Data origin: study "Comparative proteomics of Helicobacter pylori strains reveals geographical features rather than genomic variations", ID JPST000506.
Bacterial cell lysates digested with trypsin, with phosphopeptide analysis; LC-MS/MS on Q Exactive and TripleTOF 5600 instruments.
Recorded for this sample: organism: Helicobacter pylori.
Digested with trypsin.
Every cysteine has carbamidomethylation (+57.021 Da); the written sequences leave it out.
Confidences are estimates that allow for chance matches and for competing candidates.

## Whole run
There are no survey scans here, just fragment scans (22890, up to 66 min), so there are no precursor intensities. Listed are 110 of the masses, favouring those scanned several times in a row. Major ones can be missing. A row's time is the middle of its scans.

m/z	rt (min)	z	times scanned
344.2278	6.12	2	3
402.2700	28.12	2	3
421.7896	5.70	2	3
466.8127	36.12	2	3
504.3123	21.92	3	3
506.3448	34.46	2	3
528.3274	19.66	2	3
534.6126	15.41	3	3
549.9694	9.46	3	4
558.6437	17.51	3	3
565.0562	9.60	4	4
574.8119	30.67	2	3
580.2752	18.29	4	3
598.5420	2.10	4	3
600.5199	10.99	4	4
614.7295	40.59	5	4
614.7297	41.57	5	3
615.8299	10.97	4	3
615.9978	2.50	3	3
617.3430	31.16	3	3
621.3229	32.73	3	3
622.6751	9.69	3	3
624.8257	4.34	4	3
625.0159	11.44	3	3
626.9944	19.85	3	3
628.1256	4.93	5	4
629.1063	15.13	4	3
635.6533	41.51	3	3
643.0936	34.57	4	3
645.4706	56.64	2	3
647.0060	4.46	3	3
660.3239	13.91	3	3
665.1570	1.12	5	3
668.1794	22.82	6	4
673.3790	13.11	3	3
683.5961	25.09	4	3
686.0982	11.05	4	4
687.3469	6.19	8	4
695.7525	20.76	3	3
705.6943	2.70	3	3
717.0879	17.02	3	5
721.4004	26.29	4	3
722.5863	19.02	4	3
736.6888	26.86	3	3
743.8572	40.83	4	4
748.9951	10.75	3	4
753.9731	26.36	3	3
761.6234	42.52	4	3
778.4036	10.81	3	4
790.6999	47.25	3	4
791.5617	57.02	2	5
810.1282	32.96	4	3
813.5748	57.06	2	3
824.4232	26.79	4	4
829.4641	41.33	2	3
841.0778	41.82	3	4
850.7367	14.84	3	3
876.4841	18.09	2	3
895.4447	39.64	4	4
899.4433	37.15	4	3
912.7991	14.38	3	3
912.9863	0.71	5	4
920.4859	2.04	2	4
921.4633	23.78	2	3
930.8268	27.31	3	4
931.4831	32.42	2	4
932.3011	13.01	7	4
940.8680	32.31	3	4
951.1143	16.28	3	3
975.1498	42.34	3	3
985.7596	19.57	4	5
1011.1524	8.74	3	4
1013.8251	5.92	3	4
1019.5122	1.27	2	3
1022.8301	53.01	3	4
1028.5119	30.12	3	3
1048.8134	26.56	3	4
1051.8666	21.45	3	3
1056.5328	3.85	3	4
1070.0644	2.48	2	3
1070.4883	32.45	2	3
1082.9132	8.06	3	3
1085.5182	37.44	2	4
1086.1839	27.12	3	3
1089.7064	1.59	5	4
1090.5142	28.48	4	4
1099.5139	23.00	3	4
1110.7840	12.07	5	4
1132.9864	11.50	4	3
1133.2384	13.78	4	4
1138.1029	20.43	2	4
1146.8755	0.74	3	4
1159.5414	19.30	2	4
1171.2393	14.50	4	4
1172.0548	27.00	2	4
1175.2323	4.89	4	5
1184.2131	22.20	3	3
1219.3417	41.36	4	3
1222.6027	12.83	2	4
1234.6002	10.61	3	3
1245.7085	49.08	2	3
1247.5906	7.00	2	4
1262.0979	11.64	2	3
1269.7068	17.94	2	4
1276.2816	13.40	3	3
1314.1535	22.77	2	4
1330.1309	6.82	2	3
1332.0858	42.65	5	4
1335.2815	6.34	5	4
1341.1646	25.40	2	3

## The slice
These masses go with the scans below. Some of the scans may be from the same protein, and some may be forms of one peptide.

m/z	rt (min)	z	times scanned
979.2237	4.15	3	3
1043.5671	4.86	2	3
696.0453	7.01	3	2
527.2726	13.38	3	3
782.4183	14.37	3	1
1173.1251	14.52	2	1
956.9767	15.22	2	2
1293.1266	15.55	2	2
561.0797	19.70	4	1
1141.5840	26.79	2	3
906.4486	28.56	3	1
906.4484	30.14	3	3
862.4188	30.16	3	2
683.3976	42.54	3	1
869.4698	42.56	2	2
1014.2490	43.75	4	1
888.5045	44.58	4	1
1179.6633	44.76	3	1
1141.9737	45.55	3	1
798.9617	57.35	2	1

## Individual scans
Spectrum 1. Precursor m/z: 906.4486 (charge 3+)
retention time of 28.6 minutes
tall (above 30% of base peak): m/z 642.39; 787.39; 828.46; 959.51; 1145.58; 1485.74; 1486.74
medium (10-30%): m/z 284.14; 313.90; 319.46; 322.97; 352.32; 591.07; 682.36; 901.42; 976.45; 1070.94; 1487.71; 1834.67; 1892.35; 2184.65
Leading candidate: IVSADATIWQM[+15.9949]PGWWMGEPWIVK
Conf.: 60%
Fragment annotation: 284.14: int. PW; 642.39: y5; 828.46: y7; 959.51: y8; 1145.58: y9; 1485.74: y12; 1486.74: y12 M+1

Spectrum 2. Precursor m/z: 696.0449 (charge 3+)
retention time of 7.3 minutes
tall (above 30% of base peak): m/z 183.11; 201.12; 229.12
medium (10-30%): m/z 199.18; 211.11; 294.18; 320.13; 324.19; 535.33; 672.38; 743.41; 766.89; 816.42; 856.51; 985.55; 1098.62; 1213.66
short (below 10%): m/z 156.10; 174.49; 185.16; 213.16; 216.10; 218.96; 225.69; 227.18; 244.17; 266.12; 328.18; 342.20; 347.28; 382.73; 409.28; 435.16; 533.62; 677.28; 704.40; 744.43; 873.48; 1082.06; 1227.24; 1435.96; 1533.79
Leading candidate: EVLIVDGFDLELAHQLFK
Conf.: 99%
Fragment annotation: 185.16: int. VL-28; 199.18: int. LI-28; 201.12: a2; 211.11: b2-18; 213.16: int. VL; 227.18: int. LI; 229.12: b2; 266.12: int. HQ; 294.18: y2; 320.13: int. DGF; 324.19: b3-18; 328.18: y5-17^2; 342.20: b3; 535.33: y4; 672.38: y5; 743.41: y6; 766.89: y13^2; 816.42: y14^2; 856.51: y7; 873.48: b8; 985.55: y8; 1098.62: y9; 1213.66: y10; 1533.79: b14-18

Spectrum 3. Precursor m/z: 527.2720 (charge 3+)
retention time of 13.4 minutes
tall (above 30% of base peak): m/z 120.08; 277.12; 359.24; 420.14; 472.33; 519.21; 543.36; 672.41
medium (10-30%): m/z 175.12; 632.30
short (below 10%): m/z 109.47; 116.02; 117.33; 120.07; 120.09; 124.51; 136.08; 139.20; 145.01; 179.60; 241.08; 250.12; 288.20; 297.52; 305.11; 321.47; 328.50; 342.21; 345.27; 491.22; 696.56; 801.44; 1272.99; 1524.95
Leading candidate: FEPDELDSFVLLR
Conf.: 30%
Fragment annotation: 120.08: F immonium; 175.12: y1; 277.12: b2; 288.20: y2

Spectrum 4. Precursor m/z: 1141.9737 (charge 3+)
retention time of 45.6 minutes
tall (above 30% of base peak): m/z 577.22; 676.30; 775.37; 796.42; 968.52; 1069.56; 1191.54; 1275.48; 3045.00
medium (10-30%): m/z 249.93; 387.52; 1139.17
Leading candidate: VESM[+15.9949]NVVPFIDIMLVLLVIVLTTASFVQTSK as its M+1 isotope
Conf.: 60%
Fragment annotation: 676.30: b6; 775.37: b7; 796.42: y7; 968.52: y9; 1069.56: y10

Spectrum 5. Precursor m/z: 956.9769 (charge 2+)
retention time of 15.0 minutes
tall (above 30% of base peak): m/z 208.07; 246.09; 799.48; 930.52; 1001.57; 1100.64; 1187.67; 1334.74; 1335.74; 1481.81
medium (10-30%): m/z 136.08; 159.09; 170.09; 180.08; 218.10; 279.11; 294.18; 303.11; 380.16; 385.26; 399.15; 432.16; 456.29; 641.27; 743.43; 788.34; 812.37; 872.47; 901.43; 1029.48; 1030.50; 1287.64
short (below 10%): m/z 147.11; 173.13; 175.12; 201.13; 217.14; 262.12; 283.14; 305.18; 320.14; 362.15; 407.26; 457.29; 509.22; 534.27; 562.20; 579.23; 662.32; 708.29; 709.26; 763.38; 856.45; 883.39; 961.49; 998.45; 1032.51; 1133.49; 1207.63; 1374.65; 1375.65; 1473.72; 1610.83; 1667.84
Leading candidate: NMGEFFSVAMPFVAPLR
Conf.: 99%
Fragment annotation: 175.12: y1; 218.10: a2; 246.09: b2; 303.11: b3; 385.26: y3; 432.16: b4; 456.29: y4; 562.20: b5-17; 579.23: b5; 708.29: b6-18; 709.26: b6-17; 799.48: y7; 930.52: y8; 1001.57: y9; 1100.64: y10; 1187.67: y11; 1334.74: y12; 1335.74: y12 M+1; 1481.81: y13; 1610.83: y14; 1667.84: y15

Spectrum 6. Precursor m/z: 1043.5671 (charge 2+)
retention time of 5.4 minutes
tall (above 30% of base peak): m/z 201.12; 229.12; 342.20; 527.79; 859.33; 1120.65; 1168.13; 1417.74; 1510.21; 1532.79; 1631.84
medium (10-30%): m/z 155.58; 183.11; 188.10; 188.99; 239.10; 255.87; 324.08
Leading candidate: EVLIVDGFDLELAHQLFK
Conf.: 90%
Fragment annotation: 201.12: a2; 229.12: b2; 342.20: b3; 1417.74: y12; 1631.84: y14

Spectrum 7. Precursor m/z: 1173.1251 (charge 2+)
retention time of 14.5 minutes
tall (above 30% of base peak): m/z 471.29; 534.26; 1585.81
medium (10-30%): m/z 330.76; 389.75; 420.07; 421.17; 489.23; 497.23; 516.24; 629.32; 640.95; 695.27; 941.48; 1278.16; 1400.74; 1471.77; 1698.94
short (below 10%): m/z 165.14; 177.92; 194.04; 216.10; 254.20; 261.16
Leading candidate: SAFDLIINATSASLNNELPLNK
Conf.: 90%
Fragment annotation: 261.16: y2; 421.17: b4; 471.29: y4; 516.24: b5-18; 534.26: b5; 629.32: b6-18; 1400.74: y13; 1471.77: y14; 1585.81: y15

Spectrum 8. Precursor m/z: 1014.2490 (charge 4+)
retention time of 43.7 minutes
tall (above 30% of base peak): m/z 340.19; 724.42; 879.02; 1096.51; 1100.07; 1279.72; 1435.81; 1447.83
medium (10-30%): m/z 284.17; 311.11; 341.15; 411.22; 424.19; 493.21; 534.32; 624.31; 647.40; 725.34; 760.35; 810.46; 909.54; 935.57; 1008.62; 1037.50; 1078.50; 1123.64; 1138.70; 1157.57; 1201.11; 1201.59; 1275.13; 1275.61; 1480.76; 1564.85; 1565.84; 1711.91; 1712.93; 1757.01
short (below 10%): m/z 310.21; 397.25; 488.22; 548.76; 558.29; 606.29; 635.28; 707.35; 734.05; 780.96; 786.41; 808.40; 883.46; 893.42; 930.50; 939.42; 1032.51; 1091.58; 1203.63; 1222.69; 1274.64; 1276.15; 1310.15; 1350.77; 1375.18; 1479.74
Leading candidate: YM[+15.9949]LSLTWNAPIEAFSDPNEFFEGVGVDVVYLHLHK
Conf.: 98%
Fragment annotation: 284.17: y2; 311.11: b2; 340.19: int. PIE; 341.15: int. PNE; 397.25: y3; 411.22: int. APIE; 424.19: b3; 488.22: int. PNEF; 493.21: b4-18; 534.32: y4; 558.29: int. PIEAF; 606.29: b5-18; 624.31: b5; 635.28: int. PNEFF; 647.40: y5; 707.35: b6-18; 725.34: b6; 810.46: y6; 893.42: b7-18; 909.54: y7; 1008.62: y8; 1032.51: b9-64; 1078.50: b9-18; 1096.51: b9; 1100.07: y19^2; 1123.64: y9; 1157.57: y20^2; 1201.11: y21^2; 1222.69: y10; 1274.64: y22^2; 1275.13: y22^2 M+1; 1279.72: y11; 1310.15: y23^2; 1435.81: y13; 1479.74: y26^2; 1564.85: y14; 1565.84: y14 M+1; 1711.91: y15

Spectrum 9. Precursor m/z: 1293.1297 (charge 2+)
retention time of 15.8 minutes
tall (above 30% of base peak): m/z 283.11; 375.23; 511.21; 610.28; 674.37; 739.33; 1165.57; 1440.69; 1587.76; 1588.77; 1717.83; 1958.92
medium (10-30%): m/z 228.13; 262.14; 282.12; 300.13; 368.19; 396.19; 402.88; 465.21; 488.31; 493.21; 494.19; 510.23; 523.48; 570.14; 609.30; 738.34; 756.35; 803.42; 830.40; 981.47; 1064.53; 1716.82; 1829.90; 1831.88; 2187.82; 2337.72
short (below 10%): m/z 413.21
Leading candidate: QGNLDVELEFFQTNFEGEIIDK
Conf.: 99%
Fragment annotation: 228.13: int. NL; 262.14: y2; 282.12: b3-18; 283.11: b3-17; 300.13: b3; 375.23: y3; 396.19: b4-17; 413.21: b4; 488.31: y4; 510.23: b5-18; 511.21: b5-17; 609.30: b6-18; 610.28: b6-17; 674.37: y6; 738.34: b7-18; 739.33: b7-17; 756.35: b7; 803.42: y7; 981.47: b9-17; 1064.53: y9; 1165.57: y10; 1440.69: y12; 1587.76: y13; 1588.77: y13 M+1; 1716.82: y14; 1717.83: y14 M+1; 1829.90: y15; 1958.92: y16

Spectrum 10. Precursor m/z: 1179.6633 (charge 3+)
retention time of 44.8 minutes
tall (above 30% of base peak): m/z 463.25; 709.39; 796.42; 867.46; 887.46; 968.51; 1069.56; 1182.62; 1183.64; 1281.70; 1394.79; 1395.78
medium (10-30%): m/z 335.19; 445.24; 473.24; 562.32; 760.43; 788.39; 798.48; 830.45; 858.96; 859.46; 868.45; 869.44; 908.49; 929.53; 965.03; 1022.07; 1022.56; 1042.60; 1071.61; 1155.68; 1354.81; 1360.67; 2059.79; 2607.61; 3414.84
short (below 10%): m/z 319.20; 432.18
Leading candidate: KVESMNVVPFIDIMLVLLVIVLTTASFVQTSK as its M+2 isotope
Conf.: 90%
Fragment annotation: 335.19: y3; 445.24: y4-18; 463.25: y4; 473.24: int. PFID; 562.32: y5; 709.39: y6; 788.39: b7; 796.42: y7; 858.96: b15^2; 859.46: a8; 867.46: y8; 869.44: b8-18; 887.46: b8; 908.49: b16^2; 965.03: b17^2; 968.51: y9; 1069.56: y10; 1182.62: y11; 1281.70: y12; 1394.79: y13

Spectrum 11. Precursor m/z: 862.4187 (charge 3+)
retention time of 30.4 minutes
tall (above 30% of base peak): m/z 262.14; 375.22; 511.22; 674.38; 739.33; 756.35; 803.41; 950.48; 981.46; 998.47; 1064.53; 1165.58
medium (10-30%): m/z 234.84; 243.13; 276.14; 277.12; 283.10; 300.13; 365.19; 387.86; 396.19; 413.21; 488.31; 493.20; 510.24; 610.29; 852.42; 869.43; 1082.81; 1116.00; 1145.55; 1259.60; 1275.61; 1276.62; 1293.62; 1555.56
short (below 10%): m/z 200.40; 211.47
Same neutral mass as scan 9, at another charge, but 15 min later. Shared peaks include scan 9's b7, y2, y3, y4, y6, y7, y9 and y10.
Leading candidate: QGNLDVELEFFQTNFEGEIIDK
Conf.: 99%
Fragment annotation: 243.13: int. EL; 262.14: y2; 276.14: int. FQ; 277.12: int. EF; 283.10: b3-17; 300.13: b3; 375.22: y3; 396.19: b4-17; 413.21: b4; 488.31: y4; 510.24: b5-18; 511.22: b5-17; 610.29: b6-17; 674.38: y6; 739.33: b7-17; 756.35: b7; 803.41: y7; 852.42: b8-17; 869.43: b8; 950.48: y8; 981.46: b9-17; 998.47: b9; 1064.53: y9; 1145.55: b10; 1165.58: y10; 1275.61: b11-17; 1276.62: y11-17; 1293.62: y11

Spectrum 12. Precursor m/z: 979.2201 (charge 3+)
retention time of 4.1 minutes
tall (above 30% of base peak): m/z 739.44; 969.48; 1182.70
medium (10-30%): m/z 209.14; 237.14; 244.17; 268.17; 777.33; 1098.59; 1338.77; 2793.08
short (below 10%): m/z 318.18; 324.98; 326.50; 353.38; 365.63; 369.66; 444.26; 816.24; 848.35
Leading candidate: no reliable match

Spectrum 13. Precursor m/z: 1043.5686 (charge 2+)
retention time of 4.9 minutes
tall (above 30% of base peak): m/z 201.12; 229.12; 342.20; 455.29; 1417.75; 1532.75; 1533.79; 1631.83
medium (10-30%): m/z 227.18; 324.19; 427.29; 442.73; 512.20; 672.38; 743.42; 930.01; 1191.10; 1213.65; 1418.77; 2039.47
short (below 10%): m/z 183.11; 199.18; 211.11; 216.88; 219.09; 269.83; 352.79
The same precursor as scan 6. Recurring here: scan 6's b2, b3, y12 and y14.
Leading candidate: EVLIVDGFDLELAHQLFK
Conf.: 90%
Fragment annotation: 199.18: int. LI-28; 201.12: a2; 211.11: b2-18; 227.18: int. LI; 229.12: b2; 324.19: b3-18; 342.20: b3; 427.29: a4; 455.29: b4; 672.38: y5; 743.42: y6; 1213.65: y10; 1417.75: y12; 1532.75: y13; 1533.79: b14-18; 1631.83: y14

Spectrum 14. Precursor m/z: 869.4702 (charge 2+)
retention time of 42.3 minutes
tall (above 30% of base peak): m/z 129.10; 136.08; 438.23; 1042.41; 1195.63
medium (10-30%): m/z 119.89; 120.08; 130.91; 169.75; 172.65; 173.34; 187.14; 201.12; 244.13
Leading candidate: GVSLSVSSLDLEIGFSK
Conf.: 60%
Fragment annotation: 120.08: F immonium; 129.10: a2; 201.12: int. SL; 244.13: b3; 438.23: y4; 1195.63: y11

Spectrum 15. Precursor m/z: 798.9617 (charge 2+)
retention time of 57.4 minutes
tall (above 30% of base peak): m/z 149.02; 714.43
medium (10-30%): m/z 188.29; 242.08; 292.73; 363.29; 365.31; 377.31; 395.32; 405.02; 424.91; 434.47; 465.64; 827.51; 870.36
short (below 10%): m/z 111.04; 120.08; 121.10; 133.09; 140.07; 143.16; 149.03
Leading candidate: no reliable match

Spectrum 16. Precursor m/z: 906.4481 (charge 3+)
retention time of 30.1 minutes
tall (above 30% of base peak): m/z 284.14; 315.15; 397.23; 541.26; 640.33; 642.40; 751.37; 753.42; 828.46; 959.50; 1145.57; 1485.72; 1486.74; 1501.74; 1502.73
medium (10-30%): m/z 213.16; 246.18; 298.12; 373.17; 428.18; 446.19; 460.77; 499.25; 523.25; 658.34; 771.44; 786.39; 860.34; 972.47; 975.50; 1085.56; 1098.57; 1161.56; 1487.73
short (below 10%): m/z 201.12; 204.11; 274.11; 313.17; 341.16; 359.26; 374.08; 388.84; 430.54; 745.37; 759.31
Leading candidate: IVSADATIWQM[+15.9949]PGWWMGEPWIVK
Conf.: 45%
Close rivals: IVSADATIWQMP[+15.9949]GWWMGEPWIVK (30%); IVSADATIWQMPGWWM[+15.9949]GEPWIVK (15%); IVSADATIWQMPGW[+15.9949]WMGEPWIVK (10%)
Fragment annotation under the best match: 213.16: b2; 246.18: y2; 284.14: int. PW; 315.15: int. WQ; 341.16: int. PGW; 359.26: y3; 373.17: int. WW; 397.23: int. PWI; 640.33: b7-18; 642.40: y5; 658.34: b7; 753.42: b8-18; 771.44: b8; 828.46: y7; 959.50: y8; 1085.56: b10; 1145.57: y9; 1485.72: y12

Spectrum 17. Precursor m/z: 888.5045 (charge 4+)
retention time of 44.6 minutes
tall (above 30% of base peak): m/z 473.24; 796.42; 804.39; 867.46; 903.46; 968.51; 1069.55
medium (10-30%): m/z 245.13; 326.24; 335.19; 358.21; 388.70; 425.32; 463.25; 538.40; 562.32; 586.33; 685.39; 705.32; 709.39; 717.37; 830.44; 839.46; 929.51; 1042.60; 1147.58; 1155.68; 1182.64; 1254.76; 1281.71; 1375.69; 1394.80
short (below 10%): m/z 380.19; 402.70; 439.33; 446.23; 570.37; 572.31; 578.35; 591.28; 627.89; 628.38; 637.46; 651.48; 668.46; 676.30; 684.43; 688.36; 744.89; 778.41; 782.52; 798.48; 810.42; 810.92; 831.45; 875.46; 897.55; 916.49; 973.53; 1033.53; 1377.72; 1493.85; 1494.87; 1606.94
Leading candidate: KVESM[+15.9949]NVVPFIDIMLVLLVIVLTTASFVQTSK
Conf.: 99%
Fragment annotation: 245.13: int. PF; 326.24: int. LVL; 335.19: y3; 358.21: int. PFI; 402.70: b7^2; 439.33: int. LVLL; 446.23: y4-17; 463.25: y4; 473.24: int. PFID; 562.32: y5; 586.33: int. PFIDI; 591.28: b5; 688.36: b12^2; 705.32: b6; 709.39: y6; 717.37: int. PFIDIM; 744.89: b13^2; 778.41: y7-18; 796.42: y7; 804.39: b7; 810.42: b14^2; 810.92: b14^2 M+1; 839.46: b8-64; 867.46: y8; 875.46: a8; 903.46: b8; 916.49: b16^2; 968.51: y9; 1069.55: y10; 1147.58: b10; 1182.64: y11; 1281.71: y12; 1375.69: b12; 1394.80: y13; 1493.85: y14; 1606.94: y15

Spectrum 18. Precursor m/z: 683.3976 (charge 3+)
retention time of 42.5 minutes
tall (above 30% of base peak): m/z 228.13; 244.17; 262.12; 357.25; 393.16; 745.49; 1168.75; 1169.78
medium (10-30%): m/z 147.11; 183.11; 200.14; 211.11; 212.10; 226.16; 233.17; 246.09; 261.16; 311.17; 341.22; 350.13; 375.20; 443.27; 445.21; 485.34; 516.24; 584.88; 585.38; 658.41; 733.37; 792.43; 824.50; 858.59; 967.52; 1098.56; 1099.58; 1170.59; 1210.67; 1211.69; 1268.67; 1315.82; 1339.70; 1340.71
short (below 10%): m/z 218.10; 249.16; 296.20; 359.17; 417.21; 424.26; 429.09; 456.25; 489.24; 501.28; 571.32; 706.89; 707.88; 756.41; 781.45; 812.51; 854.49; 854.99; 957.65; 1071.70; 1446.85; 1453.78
Leading candidate: INLFNMFPNVIFLKPLK
Conf.: 75%
Close rivals: INLFNMFPNVIFIKPLK (20%)
Fragment annotation under the best match: 147.11: y1; 200.14: a2; 211.11: b2-17; 228.13: b2; 311.17: int. PNV; 341.22: b3; 357.25: y3; 359.17: int. FPN; 375.20: int. NLF; 393.16: int. FNM; 424.26: int. PNVI; 485.34: y4; 489.24: int. NLFN; 571.32: int. PNVIF; 584.88: y10^2; 585.38: y10^2 M+1; 658.41: y11^2; 733.37: b6; 745.49: y6; 854.49: y14^2; 854.99: y14^2 M+1; 858.59: y7; 957.65: y8; 1071.70: y9; 1168.75: y10; 1315.82: y11; 1446.85: y12

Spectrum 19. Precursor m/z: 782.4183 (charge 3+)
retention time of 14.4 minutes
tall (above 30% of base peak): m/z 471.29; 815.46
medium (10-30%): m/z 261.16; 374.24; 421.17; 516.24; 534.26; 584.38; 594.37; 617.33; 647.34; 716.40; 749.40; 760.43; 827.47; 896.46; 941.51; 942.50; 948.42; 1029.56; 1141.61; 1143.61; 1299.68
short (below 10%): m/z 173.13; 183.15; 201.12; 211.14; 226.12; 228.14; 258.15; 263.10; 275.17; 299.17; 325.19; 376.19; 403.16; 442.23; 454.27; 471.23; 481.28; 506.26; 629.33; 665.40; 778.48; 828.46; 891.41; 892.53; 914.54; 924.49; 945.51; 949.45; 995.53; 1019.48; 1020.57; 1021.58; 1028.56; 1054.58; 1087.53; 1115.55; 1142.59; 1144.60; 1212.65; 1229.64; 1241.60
The same neutral mass as scan 7, in a different charge state and at about the same time. The peaks in common include scan 7's b4, b5, y2 and y4.
Leading candidate: SAFDLIINATSASLNNELPLNK
Conf.: 99%
Fragment annotation: 173.13: int. SL-28; 183.15: int. LP-28; 201.12: int. SL; 211.14: int. LP; 228.14: int. IN; 261.16: y2; 263.10: int. FD; 299.17: int. INA; 325.19: int. PLN; 374.24: y3; 376.19: int. FDL; 403.16: b4-18; 421.17: b4; 454.27: y4-17; 471.29: y4; 506.26: a5; 516.24: b5-18; 534.26: b5; 584.38: y5; 629.33: b6-18; 647.34: b6; 760.43: b7; 827.47: y7; 924.49: y8-17; 941.51: y8; 945.51: b9; 1020.57: y19^2; 1054.58: y9; 1141.61: y10; 1212.65: y11; 1299.68: y12

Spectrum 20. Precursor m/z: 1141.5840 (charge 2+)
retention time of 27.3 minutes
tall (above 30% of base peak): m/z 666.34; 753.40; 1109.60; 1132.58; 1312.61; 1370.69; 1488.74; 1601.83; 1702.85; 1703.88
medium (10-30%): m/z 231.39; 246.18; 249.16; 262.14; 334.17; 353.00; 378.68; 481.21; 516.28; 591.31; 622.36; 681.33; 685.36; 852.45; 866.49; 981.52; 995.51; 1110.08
Leading candidate: LYGM[+15.9949]VTLDQIHEIMQTFVK
Conf.: 99%
Fragment annotation: 246.18: y2; 249.16: a2; 334.17: b3; 481.21: b4; 516.28: b5-64; 622.36: y5; 681.33: b6; 753.40: y6; 866.49: y7; 995.51: y8; 1132.58: y9; 1488.74: y12; 1601.83: y13; 1702.85: y14

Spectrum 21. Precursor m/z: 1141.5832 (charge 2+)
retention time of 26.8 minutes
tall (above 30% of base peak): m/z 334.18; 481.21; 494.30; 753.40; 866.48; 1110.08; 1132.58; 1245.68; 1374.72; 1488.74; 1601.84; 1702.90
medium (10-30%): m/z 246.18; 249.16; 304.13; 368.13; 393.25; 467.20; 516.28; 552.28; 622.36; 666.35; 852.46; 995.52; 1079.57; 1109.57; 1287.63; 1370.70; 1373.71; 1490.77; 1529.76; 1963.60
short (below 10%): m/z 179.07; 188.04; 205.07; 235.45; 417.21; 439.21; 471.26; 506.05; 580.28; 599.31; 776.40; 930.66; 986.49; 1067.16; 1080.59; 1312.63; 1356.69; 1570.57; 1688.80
The same precursor as scan 20. Shared peaks include that scan's y2, y5, y6, y7, y8, y9, y12 and y13.
Leading candidate: LYGM[+15.9949]VTLDQIHEIMQTFVK
Conf.: 99%
Fragment annotation: 205.07: int. GM[+15.9949]; 246.18: y2; 249.16: a2; 304.13: int. GM[+15.9949]V; 334.18: b3; 368.13: int. YGM[+15.9949]; 393.25: y3; 417.21: b4-64; 467.20: int. YGM[+15.9949]V; 481.21: b4; 494.30: y4; 516.28: b5-64; 552.28: a5; 580.28: b5; 622.36: y5; 753.40: y6; 776.40: b7-18; 866.48: y7; 995.52: y8; 1109.57: precursor-64^2; 1110.08: precursor-64^2 M+1; 1132.58: y9; 1245.68: y10; 1287.63: b11; 1356.69: y11-17; 1373.71: y11; 1374.72: y11 M+1; 1488.74: y12; 1529.76: b13; 1601.84: y13; 1702.90: y14

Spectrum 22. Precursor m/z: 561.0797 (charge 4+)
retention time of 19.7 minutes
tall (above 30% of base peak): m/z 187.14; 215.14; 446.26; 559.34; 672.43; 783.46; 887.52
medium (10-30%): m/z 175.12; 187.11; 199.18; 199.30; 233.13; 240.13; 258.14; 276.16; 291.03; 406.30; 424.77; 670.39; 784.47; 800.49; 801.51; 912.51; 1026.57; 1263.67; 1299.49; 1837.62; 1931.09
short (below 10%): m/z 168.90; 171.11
Leading candidate: ITPYKPAILENLSQLLGLEK as its M+1 isotope
Conf.: 85%
Fragment annotation: 171.11: int. LG; 187.14: a2; 215.14: b2; 258.14: y2-18; 276.16: y2; 446.26: y4; 559.34: y5; 670.39: int. PYKPAI; 672.43: y6; 783.46: y7-17; 800.49: y7; 887.52: y8

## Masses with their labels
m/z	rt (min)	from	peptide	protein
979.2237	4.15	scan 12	unlabelled	-
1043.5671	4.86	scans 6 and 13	EVLIVDGFDLELAHQLFK	speE
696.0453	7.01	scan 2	EVLIVDGFDLELAHQLFK	speE
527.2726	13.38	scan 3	FEPDELDSFVLLR (only a guess)	gltX1, if the peptide is right
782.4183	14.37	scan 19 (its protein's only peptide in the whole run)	SAFDLIINATSASLNNELPLNK	shikimate dehydrogenase (NADP(+)) (A0AAE7P5V1) (rests on one peptide)
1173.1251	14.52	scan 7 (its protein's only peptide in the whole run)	SAFDLIINATSASLNNELPLNK	shikimate dehydrogenase (NADP(+)) (A0AAE7P5V1) (rests on one peptide)
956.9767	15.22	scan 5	NMGEFFSVAMPFVAPLR	a variant or close relative of speE
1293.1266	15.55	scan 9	QGNLDVELEFFQTNFEGEIIDK	aroQ
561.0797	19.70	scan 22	ITPYKPAILENLSQLLGLEK as its M+1 isotope	ispDF
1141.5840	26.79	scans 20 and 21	LYGM[+15.9949]VTLDQIHEIMQTFVK	aroQ
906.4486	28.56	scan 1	IVSADATIWQM[+15.9949]PGWWMGEPWIVK (uncertain)	NAD(P)H-dependent oxidoreductase (A0A5M8VN75), if the peptide is right
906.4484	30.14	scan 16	IVSADATIWQM[+15.9949]PGWWMGEPWIVK (site uncertain)	NAD(P)H-dependent oxidoreductase (A0A5M8VN75)
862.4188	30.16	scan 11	QGNLDVELEFFQTNFEGEIIDK	aroQ
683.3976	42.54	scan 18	INLFNMFPNVIFLKPLK (I or L uncertain)	DUF1523 domain-containing protein (A0A2T6VYL2)
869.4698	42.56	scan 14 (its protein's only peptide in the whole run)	GVSLSVSSLDLEIGFSK (uncertain)	ATP F0F1 synthase subunit delta (A0ABD6QZ29), if the peptide is right (rests on one peptide)
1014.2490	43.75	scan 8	YM[+15.9949]LSLTWNAPIEAFSDPNEFFEGVGVDVVYLHLHK	a variant or close relative of NAD(P)H-dependent oxidoreductase (A0A5M8VN75)
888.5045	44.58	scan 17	KVESM[+15.9949]NVVPFIDIMLVLLVIVLTTASFVQTSK	Biopolymer transporter ExbD (A0A0K9MPI7)
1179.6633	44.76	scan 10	KVESMNVVPFIDIMLVLLVIVLTTASFVQTSK as its M+2 isotope	Biopolymer transporter ExbD (A0A0K9MPI7)
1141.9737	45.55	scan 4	VESM[+15.9949]NVVPFIDIMLVLLVIVLTTASFVQTSK as its M+1 isotope (uncertain)	Biopolymer transporter ExbD (A0A0K9MPI7), if the peptide is right
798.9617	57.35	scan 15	unlabelled	-

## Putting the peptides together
- Scans 2, 5, 6 and 13: 2 peptides of Polyamine aminopropyltransferase (speE, O25503) or of its close relatives.
- Scans 8 and 16: 2 peptides of NAD(P)H-dependent oxidoreductase (F7218_07480, A0A5M8VN75) or of its close relatives. Scan 1 may belong here too.
- Scans 9, 11, 20 and 21: 2 peptides of 3-dehydroquinate dehydratase (aroQ, Q48255). These scans cover residues 21-61 of its 167 residues.